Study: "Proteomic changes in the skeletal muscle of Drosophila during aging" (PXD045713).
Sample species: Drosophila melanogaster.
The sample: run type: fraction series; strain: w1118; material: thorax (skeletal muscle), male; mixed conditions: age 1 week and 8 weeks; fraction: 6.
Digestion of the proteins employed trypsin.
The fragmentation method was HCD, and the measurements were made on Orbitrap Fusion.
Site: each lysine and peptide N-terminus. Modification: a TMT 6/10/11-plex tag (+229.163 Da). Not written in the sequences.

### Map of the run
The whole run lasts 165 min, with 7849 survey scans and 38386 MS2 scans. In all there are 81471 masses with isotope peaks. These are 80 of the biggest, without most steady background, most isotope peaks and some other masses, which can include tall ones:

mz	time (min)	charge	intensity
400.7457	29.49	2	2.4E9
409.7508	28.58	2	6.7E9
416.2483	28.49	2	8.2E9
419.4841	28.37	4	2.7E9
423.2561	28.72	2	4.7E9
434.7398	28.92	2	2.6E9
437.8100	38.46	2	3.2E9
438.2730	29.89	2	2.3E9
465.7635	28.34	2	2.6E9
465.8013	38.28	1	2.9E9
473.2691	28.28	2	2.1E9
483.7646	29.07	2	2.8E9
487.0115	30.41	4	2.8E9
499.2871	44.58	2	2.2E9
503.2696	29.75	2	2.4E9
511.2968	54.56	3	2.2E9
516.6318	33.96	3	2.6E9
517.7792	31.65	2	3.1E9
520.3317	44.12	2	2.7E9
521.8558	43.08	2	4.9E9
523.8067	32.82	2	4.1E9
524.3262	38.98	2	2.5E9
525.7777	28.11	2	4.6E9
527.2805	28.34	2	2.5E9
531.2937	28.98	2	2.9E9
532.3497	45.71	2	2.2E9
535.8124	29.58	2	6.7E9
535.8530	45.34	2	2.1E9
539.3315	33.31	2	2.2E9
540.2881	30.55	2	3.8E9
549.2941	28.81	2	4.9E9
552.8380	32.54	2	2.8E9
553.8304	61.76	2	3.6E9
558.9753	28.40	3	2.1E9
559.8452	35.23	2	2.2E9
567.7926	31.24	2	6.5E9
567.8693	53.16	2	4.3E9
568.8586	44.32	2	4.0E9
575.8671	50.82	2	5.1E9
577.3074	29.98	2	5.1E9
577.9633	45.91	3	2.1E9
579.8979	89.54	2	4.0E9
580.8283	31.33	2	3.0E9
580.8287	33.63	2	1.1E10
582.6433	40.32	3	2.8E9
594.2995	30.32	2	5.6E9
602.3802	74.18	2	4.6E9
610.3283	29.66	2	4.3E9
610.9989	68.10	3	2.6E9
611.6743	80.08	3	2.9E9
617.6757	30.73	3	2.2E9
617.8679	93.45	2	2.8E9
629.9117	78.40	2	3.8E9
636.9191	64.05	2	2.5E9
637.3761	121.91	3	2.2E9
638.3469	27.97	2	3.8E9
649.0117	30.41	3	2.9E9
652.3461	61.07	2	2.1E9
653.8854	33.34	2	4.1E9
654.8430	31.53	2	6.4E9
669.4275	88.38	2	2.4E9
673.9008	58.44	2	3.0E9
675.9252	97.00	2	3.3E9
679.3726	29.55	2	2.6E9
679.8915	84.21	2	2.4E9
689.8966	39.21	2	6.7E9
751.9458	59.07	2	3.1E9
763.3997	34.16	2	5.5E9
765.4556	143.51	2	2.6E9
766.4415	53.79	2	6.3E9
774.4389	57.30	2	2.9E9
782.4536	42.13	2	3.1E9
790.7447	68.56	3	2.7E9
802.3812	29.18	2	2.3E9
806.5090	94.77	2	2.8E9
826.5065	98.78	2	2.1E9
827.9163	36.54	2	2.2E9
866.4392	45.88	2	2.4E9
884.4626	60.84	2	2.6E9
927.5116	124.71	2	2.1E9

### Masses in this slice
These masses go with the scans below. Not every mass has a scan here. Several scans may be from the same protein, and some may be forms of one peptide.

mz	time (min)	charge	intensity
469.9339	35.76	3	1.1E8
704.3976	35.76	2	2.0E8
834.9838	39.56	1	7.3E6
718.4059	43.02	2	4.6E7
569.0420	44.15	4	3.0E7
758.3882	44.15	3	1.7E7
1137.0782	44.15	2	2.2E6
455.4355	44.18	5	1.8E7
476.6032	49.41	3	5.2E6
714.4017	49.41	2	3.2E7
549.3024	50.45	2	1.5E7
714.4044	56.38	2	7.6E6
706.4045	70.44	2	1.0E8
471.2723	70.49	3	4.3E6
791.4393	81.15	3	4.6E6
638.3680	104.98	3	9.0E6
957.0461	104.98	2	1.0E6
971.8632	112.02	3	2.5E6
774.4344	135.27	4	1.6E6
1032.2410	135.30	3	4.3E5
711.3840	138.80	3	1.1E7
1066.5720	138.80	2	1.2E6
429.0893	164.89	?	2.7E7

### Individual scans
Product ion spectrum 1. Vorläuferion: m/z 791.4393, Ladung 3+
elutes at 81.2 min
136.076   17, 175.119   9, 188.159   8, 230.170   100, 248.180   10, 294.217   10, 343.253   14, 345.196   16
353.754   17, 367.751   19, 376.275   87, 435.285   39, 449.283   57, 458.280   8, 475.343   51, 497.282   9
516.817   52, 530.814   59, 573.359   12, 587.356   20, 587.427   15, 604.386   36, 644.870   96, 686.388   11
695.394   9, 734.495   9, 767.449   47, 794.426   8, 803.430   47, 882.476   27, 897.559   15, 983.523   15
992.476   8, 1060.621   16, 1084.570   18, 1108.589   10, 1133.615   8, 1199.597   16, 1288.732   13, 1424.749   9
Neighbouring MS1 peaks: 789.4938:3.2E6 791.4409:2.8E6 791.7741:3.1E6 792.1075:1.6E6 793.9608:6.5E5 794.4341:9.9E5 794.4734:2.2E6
Identified fragments: y1 at 376.275 | y2 at 475.343 | y3 at 604.386 | y4 at 767.449 | y5 at 882.476 | y6 at 983.523 | y7 at 1084.570 | y8 at 1199.597 | b1 at 587.427 | b1^2 at 294.217 | b2 at 734.495 | b2^2 at 367.751 | b3 at 897.559 | b3^2 at 449.283 | b4 at 1060.621 | b4^2 at 530.814 | b5^2 at 587.356 | b6 at 1288.732 | b6^2 at 644.870 | b7^2 at 695.394 | b9^2 at 803.430 | b7-H2O^2 at 686.388 | b9-H2O^2 at 794.426 | Y immonium at 136.076 | intact tag at 230.170
Assignment: KFYYIDTTDYEVK, 0.99

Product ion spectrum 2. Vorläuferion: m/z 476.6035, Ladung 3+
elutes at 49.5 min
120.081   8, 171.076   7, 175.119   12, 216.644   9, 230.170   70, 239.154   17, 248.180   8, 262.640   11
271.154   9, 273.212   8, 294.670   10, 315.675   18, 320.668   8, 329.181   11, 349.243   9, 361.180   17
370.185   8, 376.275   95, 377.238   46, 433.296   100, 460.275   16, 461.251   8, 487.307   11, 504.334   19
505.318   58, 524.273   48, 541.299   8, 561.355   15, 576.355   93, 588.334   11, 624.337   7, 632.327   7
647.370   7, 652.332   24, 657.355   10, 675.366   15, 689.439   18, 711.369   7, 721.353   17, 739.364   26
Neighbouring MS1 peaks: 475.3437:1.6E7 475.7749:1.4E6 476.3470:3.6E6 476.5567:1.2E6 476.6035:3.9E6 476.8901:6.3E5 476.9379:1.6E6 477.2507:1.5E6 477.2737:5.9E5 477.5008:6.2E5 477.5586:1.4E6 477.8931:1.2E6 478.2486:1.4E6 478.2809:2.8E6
Identified fragments: y1 at 376.275 | y2 at 505.318 | y3 at 576.355 | y4 at 689.439 | b1 at 377.238 | b2 at 524.273 | b3 at 652.332 | b4 at 739.364 | y2-H2O at 487.307 | b2-CH4SO at 460.275 | b3-CH4SO at 588.334 | b4-CH4SO at 675.366 | b4-H2O at 721.353 | a1 at 349.243 | a3 at 624.337 | a4 at 711.369 | QSL internal at 329.181 | F immonium at 120.081 | intact tag at 230.170
Assignment: FM[+15.9949]QSLAEK, 0.99

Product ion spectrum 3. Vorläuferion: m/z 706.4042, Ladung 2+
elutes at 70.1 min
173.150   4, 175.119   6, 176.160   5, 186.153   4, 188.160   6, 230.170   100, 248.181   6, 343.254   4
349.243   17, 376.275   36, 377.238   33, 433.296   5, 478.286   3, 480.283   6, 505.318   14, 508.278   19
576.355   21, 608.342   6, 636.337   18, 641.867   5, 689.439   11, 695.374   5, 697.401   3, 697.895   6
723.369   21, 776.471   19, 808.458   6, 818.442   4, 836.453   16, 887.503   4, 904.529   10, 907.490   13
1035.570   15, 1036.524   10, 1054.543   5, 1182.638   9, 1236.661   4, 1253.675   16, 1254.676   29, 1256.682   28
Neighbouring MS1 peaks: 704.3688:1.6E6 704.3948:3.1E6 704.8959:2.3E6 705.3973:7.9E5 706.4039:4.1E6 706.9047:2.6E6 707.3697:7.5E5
Against scan 2, the neutral mass is about 15.99 Da lighter. Recurring here: that scan's b1, y1, y2, y3 and y4. Shifted by that mass: that scan's b2 to 508.278, b3 to 636.337, b4 to 723.369.
Identified fragments: y1 at 376.275 | y2 at 505.318 | y3 at 576.355 | y4 at 689.439 | y5 at 776.471 | y6 at 904.529 | y7 at 1035.570 | b1 at 377.238 | b2 at 508.278 | b3 at 636.337 | b4 at 723.369 | b5 at 836.453 | b6 at 907.490 | b7 at 1036.524 | y6-NH3 at 887.503 | b5-H2O at 818.442 | a1 at 349.243 | a2 at 480.283 | a3 at 608.342 | a4 at 695.374 | a5 at 808.458 | p-H2O^2 at 697.401 | p-NH3^2 at 697.895 | intact tag at 230.170
Assignment: FMQSLAEK, 0.99

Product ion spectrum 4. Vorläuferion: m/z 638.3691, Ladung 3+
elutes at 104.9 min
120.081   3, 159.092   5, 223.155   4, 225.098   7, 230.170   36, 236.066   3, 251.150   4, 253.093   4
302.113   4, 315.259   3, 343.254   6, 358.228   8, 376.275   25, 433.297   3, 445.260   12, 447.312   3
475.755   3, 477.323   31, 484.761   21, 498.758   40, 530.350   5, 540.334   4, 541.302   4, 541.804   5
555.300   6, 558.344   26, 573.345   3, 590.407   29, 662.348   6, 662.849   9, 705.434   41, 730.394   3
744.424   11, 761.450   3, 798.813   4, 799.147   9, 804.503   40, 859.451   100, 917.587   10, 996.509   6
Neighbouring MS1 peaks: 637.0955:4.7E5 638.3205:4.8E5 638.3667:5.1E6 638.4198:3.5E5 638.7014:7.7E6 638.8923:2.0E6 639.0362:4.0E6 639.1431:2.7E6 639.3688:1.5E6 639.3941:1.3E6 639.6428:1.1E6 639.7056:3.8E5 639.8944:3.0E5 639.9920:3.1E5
Identified fragments: y1 at 376.275 | y2 at 477.323 | y3 at 590.407 | y4 at 705.434 | y5 at 804.503 | y6 at 917.587 | b1 at 358.228 | b2 at 445.260 | b3 at 558.344 | b4 at 744.424 | b5 at 859.451 | b6 at 996.509 | b6^2 at 498.758 | b7^2 at 555.300 | b9^2 at 662.348 | b3-H2O at 540.334 | a3 at 530.350 | HL-CO internal at 223.155 | DH-CO internal at 225.098 | HL internal at 251.150 | DH internal at 253.093 | WD internal at 302.113 | W immonium at 159.092 | intact tag at 230.170 | b9^2+i at 662.849
Assignment: QSIWDHLVDITK, 0.99

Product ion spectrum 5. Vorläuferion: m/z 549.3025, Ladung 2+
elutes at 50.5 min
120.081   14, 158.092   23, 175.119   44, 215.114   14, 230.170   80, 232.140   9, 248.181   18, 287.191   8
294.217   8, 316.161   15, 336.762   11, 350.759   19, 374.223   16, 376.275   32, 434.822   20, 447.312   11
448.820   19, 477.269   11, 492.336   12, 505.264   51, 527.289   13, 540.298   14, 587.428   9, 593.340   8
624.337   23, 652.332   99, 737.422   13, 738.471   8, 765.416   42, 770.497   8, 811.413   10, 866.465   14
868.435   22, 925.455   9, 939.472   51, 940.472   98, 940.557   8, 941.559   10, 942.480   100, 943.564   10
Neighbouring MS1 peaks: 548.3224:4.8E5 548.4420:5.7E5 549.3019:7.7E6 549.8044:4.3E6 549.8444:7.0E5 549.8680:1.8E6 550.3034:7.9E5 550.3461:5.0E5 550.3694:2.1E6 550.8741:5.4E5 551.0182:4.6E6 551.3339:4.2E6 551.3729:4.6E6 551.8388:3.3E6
Identified fragments: y1 at 175.119 | y2 at 232.140 | y5 at 593.340 | y7 at 811.413 | b1 at 287.191 | b2 at 374.223 | b3 at 505.264 | b4 at 652.332 | b5 at 765.416 | b6 at 866.465 | y1-NH3 at 158.092 | y2-NH3 at 215.114 | y3-NH3 at 316.161 | a3 at 477.269 | a4 at 624.337 | a5 at 737.422 | p-H2O^2 at 540.298 | F immonium at 120.081 | intact tag at 230.170
Assignment: GSMFLTGR, 0.99

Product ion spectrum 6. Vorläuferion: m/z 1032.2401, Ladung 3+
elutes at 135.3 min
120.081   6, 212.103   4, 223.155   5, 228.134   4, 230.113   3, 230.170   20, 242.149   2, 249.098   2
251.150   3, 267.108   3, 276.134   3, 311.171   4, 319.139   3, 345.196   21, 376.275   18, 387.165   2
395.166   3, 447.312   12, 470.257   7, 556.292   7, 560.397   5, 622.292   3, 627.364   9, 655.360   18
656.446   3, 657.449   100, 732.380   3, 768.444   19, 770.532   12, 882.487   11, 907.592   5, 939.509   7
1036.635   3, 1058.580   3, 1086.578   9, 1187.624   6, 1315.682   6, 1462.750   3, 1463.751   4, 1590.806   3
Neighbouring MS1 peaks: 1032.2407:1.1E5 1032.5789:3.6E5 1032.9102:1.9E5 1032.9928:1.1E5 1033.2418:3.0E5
Identified fragments: y1 at 376.275 | y2 at 447.312 | y3 at 560.397 | y4 at 657.449 | y5 at 770.532 | y6 at 907.592 | y7 at 1036.635 | b1 at 345.196 | b3 at 556.292 | b4 at 655.360 | b5 at 768.444 | b6 at 882.487 | b7 at 939.509 | b8 at 1086.578 | b9 at 1187.624 | b10 at 1315.682 | b11 at 1462.750 | b12 at 1590.806 | a4 at 627.364 | a8 at 1058.580 | PN internal at 212.103 | HI-CO internal at 223.155 | IN internal at 228.134 | TQ internal at 230.113 | QL internal at 242.149 | EH-H2O internal at 249.098 | HI internal at 251.150 | EH internal at 267.108 | QF internal at 276.134 | PNV internal at 311.171 | NGF internal at 319.139 | QEH internal at 395.166 | F immonium at 120.081 | intact tag at 230.170 | b11+i at 1463.751
Assignment: DPNVINGFTQFQLNLQEHIPLAK, 0.99

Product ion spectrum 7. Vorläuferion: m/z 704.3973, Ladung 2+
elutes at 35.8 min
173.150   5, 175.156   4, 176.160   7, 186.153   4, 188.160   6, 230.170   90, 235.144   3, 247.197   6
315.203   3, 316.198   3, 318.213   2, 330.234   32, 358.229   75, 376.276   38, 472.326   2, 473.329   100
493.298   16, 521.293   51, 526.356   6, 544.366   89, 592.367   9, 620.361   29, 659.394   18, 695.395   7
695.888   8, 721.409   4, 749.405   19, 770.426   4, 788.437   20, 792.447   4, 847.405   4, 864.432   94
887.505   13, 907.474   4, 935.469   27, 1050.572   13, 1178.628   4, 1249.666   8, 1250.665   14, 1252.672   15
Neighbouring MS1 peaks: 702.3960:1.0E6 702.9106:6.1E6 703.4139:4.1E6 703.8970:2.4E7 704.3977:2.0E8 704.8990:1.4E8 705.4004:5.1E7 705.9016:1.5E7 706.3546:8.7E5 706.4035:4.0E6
Identified fragments: y1 at 376.276 | y2 at 473.329 | y3 at 544.366 | y4 at 659.394 | y5 at 788.437 | y6 at 887.505 | y7 at 1050.572 | b1 at 358.229 | b2 at 521.293 | b3 at 620.361 | b4 at 749.405 | b5 at 864.432 | b6 at 935.469 | y3-H2O at 526.356 | y5-H2O at 770.426 | b5-NH3 at 847.405 | a1 at 330.234 | a2 at 493.298 | a3 at 592.367 | a4 at 721.409 | a6 at 907.474 | p-H2O^2 at 695.395 | p-NH3^2 at 695.888 | intact tag at 230.170
Assignment: QYVEDAPK, 0.99

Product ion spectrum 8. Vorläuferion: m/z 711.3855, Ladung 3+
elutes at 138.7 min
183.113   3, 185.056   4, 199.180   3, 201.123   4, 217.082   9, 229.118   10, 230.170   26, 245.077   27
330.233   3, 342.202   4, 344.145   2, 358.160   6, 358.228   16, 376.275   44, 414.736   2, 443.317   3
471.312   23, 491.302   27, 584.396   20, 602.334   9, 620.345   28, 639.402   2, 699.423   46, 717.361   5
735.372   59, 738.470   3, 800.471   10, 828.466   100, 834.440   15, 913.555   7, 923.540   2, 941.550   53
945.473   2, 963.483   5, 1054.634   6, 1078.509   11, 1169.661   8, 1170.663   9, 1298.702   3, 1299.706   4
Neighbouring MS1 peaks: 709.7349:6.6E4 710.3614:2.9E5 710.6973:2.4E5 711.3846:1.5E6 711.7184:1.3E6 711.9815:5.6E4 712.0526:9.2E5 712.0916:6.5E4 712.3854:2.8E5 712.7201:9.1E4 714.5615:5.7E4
Identified fragments: y1 at 376.275 | y2 at 491.302 | y3 at 620.345 | y4 at 735.372 | y5 at 834.440 | y6 at 963.483 | y7 at 1078.509 | y10^2 at 717.361 | b1 at 358.228 | b2 at 471.312 | b3 at 584.396 | b4 at 699.423 | b5 at 828.466 | b6 at 941.550 | b7 at 1054.634 | b8 at 1169.661 | b9 at 1298.702 | y3-H2O at 602.334 | y6-H2O at 945.473 | b6-H2O at 923.540 | a1 at 330.233 | a2 at 443.317 | a5 at 800.471 | a6 at 913.555 | LD-CO internal at 201.123 | DE-CO internal at 217.082 | LD internal at 229.118 | DE internal at 245.077 | ILD internal at 342.202 | DEV internal at 344.145 | LDE internal at 358.160 | intact tag at 230.170 | b8+i at 1170.663 | b9+i at 1299.706
Assignment: QILDELIDEVDEDK, 0.99

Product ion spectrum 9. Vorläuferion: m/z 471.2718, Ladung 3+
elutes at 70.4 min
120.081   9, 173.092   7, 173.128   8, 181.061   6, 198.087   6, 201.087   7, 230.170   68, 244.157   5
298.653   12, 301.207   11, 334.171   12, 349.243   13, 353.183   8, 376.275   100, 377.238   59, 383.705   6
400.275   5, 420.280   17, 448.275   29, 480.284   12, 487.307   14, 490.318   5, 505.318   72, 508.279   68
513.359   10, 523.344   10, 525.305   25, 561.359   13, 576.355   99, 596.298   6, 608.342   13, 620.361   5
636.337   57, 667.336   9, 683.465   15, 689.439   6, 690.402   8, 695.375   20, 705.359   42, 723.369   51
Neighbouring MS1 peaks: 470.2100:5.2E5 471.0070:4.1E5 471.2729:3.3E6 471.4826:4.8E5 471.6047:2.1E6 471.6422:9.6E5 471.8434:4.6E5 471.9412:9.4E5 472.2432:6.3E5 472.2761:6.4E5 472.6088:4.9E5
The same neutral mass as scan 3, at another charge and at about the same time. Recurring here: that scan's b1, b2, b3, b4, y1, y2, y3 and y4.
Identified fragments: y1 at 376.275 | y2 at 505.318 | y3 at 576.355 | y4 at 689.439 | b1 at 377.238 | b2 at 508.279 | b3 at 636.337 | b4 at 723.369 | y2-H2O at 487.307 | y2-H2O^2 at 244.157 | b4-H2O at 705.359 | a1 at 349.243 | a2 at 480.284 | a3 at 608.342 | a4 at 695.375 | AE-CO internal at 173.092 | AE internal at 201.087 | F immonium at 120.081 | intact tag at 230.170
Assignment: FMQSLAEK, 0.99

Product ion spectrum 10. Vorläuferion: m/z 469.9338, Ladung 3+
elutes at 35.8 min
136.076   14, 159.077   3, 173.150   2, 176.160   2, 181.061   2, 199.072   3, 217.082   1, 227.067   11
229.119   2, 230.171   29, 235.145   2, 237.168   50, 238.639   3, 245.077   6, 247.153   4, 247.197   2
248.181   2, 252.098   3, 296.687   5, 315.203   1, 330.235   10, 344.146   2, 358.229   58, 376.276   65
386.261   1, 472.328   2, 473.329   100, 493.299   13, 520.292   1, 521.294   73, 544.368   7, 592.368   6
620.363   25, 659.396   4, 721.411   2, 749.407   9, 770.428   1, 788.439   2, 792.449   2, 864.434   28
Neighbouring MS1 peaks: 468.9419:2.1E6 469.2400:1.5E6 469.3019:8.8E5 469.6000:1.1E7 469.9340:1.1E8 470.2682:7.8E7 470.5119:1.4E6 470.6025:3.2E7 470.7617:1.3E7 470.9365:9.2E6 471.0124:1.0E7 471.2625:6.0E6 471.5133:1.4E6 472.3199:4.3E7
The same neutral mass as scan 7, in a different charge state and at about the same time. The peaks in common include that scan's b3, b4, b5, y1, y2, y3, y4 and y5.
Identified fragments: y1 at 376.276 | y2 at 473.329 | y2^2 at 237.168 | y3 at 544.368 | y4 at 659.396 | y5 at 788.439 | b1 at 358.229 | b2 at 521.294 | b3 at 620.363 | b4 at 749.407 | b5 at 864.434 | y5-H2O at 770.428 | a1 at 330.235 | a2 at 493.299 | a3 at 592.368 | a4 at 721.411 | ED-CO internal at 217.082 | ED-H2O internal at 227.067 | VE internal at 229.119 | ED internal at 245.077 | VED internal at 344.146 | Y immonium at 136.076 | intact tag at 230.171
Assignment: QYVEDAPK, 0.99

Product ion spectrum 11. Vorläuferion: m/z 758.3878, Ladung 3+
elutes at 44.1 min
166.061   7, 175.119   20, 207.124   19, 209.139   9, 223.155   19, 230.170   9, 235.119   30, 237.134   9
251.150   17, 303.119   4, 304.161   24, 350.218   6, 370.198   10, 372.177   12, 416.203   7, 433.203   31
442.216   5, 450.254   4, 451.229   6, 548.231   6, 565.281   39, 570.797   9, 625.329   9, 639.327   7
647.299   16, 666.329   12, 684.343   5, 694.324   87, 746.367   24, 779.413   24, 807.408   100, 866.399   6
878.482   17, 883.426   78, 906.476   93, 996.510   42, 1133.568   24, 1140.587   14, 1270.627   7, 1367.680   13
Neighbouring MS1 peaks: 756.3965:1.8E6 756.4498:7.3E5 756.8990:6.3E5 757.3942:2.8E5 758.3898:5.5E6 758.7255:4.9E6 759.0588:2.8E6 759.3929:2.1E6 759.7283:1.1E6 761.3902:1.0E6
Identified fragments: y1 at 175.119 | y2 at 304.161 | y3 at 433.203 | y4 at 548.231 | y5 at 647.299 | y6 at 746.367 | y7 at 883.426 | y7^2 at 442.216 | y8 at 996.510 | y9 at 1133.568 | y10 at 1270.627 | y11 at 1367.680 | y11^2 at 684.343 | b2 at 450.254 | b3 at 565.281 | b4 at 694.324 | b5 at 807.408 | b6 at 906.476 | b8 at 1140.587 | b8^2 at 570.797 | b9^2 at 639.327 | y7-NH3 at 866.399 | a4 at 666.329 | a5 at 779.413 | a6 at 878.482 | PH-CO internal at 207.124 | HV-CO internal at 209.139 | HI-CO internal at 223.155 | PH internal at 235.119 | HV internal at 237.134 | HI internal at 251.150 | IHV internal at 350.218 | PHH internal at 372.177 | HVVD internal at 451.229 | intact tag at 230.170
Assignment: GYDELVPHHIHVVDEER, 0.99

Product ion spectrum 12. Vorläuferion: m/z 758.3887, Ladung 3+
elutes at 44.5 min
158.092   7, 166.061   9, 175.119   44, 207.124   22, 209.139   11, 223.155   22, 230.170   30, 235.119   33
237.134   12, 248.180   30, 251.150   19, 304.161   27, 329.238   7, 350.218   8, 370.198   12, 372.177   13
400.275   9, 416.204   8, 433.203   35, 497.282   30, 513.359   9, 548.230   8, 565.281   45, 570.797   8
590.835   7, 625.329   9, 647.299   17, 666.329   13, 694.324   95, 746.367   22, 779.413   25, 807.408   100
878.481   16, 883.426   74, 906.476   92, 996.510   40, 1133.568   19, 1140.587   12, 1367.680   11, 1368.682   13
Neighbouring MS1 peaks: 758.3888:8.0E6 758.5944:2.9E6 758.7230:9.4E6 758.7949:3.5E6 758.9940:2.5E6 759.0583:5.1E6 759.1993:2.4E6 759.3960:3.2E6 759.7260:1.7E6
The same precursor as scan 11 and at about the same time. The peaks in common include scan 11's y3, y4, y5, y6, y7, y8, y9 and y11.
Identified fragments: y1 at 175.119 | y2 at 304.161 | y3 at 433.203 | y4 at 548.230 | y5 at 647.299 | y6 at 746.367 | y7 at 883.426 | y8 at 996.510 | y9 at 1133.568 | y11 at 1367.680 | b3 at 565.281 | b4 at 694.324 | b5 at 807.408 | b6 at 906.476 | b8 at 1140.587 | b8^2 at 570.797 | y1-NH3 at 158.092 | a4 at 666.329 | a5 at 779.413 | a6 at 878.481 | PH-CO internal at 207.124 | HV-CO internal at 209.139 | HI-CO internal at 223.155 | PH internal at 235.119 | HV internal at 237.134 | HI internal at 251.150 | IHV internal at 350.218 | PHH internal at 372.177 | intact tag at 230.170 | y11+i at 1368.682
Assignment: GYDELVPHHIHVVDEER, 0.99

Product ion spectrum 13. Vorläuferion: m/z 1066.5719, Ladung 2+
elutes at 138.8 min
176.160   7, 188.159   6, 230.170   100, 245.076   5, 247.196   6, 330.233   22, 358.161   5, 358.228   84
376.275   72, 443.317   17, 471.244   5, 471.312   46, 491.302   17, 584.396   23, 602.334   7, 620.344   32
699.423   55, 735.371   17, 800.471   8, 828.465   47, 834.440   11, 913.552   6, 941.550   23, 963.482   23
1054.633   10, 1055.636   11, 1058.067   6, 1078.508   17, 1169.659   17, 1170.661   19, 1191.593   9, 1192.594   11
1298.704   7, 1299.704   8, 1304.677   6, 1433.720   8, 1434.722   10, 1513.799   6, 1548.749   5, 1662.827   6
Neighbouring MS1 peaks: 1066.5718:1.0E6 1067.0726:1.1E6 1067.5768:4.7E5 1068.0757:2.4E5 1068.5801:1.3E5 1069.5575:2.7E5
Same neutral mass as scan 8, at another charge and at about the same time. The peaks in common include that scan's b9, y1, y2, y3, y4, y5, y6 and y7.
Identified fragments: y1 at 376.275 | y2 at 491.302 | y3 at 620.344 | y4 at 735.371 | y5 at 834.440 | y6 at 963.482 | y7 at 1078.508 | y8 at 1191.593 | y9 at 1304.677 | y10 at 1433.720 | y11 at 1548.749 | b1 at 358.228 | b2 at 471.312 | b3 at 584.396 | b4 at 699.423 | b5 at 828.465 | b6 at 941.550 | b7 at 1054.633 | b8 at 1169.659 | b9 at 1298.704 | y3-H2O at 602.334 | a1 at 330.233 | a2 at 443.317 | a5 at 800.471 | a6 at 913.552 | p-NH3^2 at 1058.067 | DE internal at 245.076 | LDE internal at 358.161 | ILDE internal at 471.244 | intact tag at 230.170 | b7+i at 1055.636 | b8+i at 1170.661 | y8+i at 1192.594 | b9+i at 1299.704 | y10+i at 1434.722
Assignment: QILDELIDEVDEDK, 0.99

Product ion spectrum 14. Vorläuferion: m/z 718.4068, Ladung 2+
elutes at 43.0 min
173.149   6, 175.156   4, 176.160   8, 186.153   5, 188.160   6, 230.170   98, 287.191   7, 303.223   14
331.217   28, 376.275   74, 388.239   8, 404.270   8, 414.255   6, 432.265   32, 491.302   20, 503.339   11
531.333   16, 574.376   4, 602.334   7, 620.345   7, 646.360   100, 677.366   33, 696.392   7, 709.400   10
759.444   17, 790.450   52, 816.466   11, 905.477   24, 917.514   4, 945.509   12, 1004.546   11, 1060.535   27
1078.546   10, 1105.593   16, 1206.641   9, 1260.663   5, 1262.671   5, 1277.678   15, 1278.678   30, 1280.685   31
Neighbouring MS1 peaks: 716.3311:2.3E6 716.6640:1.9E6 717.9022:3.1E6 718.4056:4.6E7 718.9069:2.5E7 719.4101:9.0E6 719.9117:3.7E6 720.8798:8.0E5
Identified fragments: y1 at 376.275 | y2 at 491.302 | y3 at 620.345 | y4 at 677.366 | y5 at 790.450 | y6 at 905.477 | y7 at 1004.546 | y8 at 1105.593 | b1 at 331.217 | b2 at 432.265 | b3 at 531.333 | b4 at 646.360 | b5 at 759.444 | b6 at 816.466 | b7 at 945.509 | b8 at 1060.535 | y3-H2O at 602.334 | b2-H2O at 414.255 | a1 at 303.223 | a2 at 404.270 | a3 at 503.339 | a7 at 917.514 | p-H2O^2 at 709.400 | intact tag at 230.170
Assignment: TTVDLGEDK, 0.99

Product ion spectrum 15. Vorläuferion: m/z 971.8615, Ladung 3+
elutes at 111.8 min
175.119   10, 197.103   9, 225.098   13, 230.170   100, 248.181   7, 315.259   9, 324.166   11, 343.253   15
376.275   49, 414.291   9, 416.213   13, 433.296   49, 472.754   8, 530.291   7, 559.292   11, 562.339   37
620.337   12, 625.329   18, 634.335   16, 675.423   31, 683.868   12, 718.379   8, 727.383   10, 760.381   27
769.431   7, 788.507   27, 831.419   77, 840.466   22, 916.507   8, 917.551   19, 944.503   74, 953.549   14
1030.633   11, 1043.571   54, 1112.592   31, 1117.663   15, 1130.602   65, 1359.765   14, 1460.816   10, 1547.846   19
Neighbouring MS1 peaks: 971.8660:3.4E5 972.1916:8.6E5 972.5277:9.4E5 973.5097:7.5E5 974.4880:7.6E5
Identified fragments: y1 at 376.275 | y2 at 433.296 | y3 at 562.339 | y4 at 675.423 | y5 at 788.507 | y6 at 917.551 | y7 at 1030.633 | y8 at 1117.663 | y12 at 1359.765 | y13 at 1460.816 | y14 at 1547.846 | b2 at 530.291 | b4 at 760.381 | b5 at 831.419 | b6 at 944.503 | b7 at 1043.571 | b8 at 1130.602 | b9^2 at 634.335 | b10^2 at 683.868 | b11^2 at 727.383 | b8-H2O at 1112.592 | b9-H2O^2 at 625.329 | b11-H2O^2 at 718.379 | a6 at 916.507 | SH-CO internal at 197.103 | SH internal at 225.098 | VSH internal at 324.166 | intact tag at 230.170
Assignment: WNTEALVSHVSTGGGASLELLEGK, 0.99

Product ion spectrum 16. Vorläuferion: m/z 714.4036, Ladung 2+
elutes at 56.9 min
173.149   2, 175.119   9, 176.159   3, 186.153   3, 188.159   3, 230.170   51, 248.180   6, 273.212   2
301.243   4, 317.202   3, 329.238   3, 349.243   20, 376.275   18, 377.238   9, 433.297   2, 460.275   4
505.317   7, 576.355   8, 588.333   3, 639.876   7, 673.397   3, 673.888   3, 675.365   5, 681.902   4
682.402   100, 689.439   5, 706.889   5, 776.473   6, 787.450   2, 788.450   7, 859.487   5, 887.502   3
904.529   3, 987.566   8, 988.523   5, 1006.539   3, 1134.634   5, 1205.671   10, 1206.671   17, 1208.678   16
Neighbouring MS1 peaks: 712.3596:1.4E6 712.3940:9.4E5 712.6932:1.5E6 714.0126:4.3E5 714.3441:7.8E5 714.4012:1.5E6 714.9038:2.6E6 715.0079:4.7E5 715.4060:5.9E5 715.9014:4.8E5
Same neutral mass as scan 2, at another charge, but 7 min later. Shared peaks include that scan's b1, y1, y2, y3 and y4.
Identified fragments: y1 at 376.275 | y2 at 505.317 | y3 at 576.355 | y4 at 689.439 | y5 at 776.473 | y6 at 904.529 | b1 at 377.238 | y6-NH3 at 887.502 | y7-CH4SO at 987.566 | b2-CH4SO at 460.275 | b3-CH4SO at 588.333 | b4-CH4SO at 675.365 | b5-CH4SO at 788.450 | b6-CH4SO at 859.487 | b7-CH4SO at 988.523 | a1 at 349.243 | p-CH4SO^2 at 682.402 | intact tag at 230.170
Assignment: FM[+15.9949]QSLAEK, 0.99

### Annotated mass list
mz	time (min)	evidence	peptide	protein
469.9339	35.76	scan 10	QYVEDAPK	Glycogen debranching enzyme (C7LAB1)
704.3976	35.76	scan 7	QYVEDAPK	Glycogen debranching enzyme (C7LAB1)
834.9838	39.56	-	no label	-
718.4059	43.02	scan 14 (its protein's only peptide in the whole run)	TTVDLGEDK	GH27779p (Q9VQ52) (rests on one peptide)
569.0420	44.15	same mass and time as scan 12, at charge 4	GYDELVPHHIHVVDEER	Glycogen debranching enzyme (C7LAB1)
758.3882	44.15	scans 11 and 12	GYDELVPHHIHVVDEER	Glycogen debranching enzyme (C7LAB1)
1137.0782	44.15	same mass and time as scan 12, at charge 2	GYDELVPHHIHVVDEER	Glycogen debranching enzyme (C7LAB1)
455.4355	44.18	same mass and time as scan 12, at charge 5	GYDELVPHHIHVVDEER	Glycogen debranching enzyme (C7LAB1)
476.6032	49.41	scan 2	FM[+15.9949]QSLAEK	Glycogen debranching enzyme (C7LAB1)
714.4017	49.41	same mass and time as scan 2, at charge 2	FM[+15.9949]QSLAEK	Glycogen debranching enzyme (C7LAB1)
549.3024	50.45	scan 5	GSMFLTGR	Glycogen debranching enzyme (C7LAB1)
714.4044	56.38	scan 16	FM[+15.9949]QSLAEK	Glycogen debranching enzyme (C7LAB1)
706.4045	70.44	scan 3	FMQSLAEK	Glycogen debranching enzyme (C7LAB1)
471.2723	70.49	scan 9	FMQSLAEK	Glycogen debranching enzyme (C7LAB1)
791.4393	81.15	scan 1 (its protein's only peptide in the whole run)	KFYYIDTTDYEVK	regucalcin-RD (rests on one peptide)
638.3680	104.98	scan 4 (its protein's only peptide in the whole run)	QSIWDHLVDITK	osy (rests on one peptide)
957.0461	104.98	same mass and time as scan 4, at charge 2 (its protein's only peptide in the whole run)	QSIWDHLVDITK	osy (rests on one peptide)
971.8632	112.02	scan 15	WNTEALVSHVSTGGGASLELLEGK	Pgk
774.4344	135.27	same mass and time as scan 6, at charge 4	DPNVINGFTQFQLNLQEHIPLAK	Glycogen debranching enzyme (C7LAB1)
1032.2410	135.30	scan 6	DPNVINGFTQFQLNLQEHIPLAK	Glycogen debranching enzyme (C7LAB1)
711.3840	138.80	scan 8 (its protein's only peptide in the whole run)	QILDELIDEVDEDK	TpnC47D (rests on one peptide)
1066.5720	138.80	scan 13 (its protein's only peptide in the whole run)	QILDELIDEVDEDK	TpnC47D (rests on one peptide)
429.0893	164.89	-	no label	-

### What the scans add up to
- Scans 2, 3, 5, 6, 7, 9, 10, 11, 12 and 16: 5 peptides of Glycogen debranching enzyme (CG9485-RB, C7LAB1). These scans cover residues 791-807, 922-944, 1216-1223, 1270-1277 and 1403-1410 of its 1640 residues.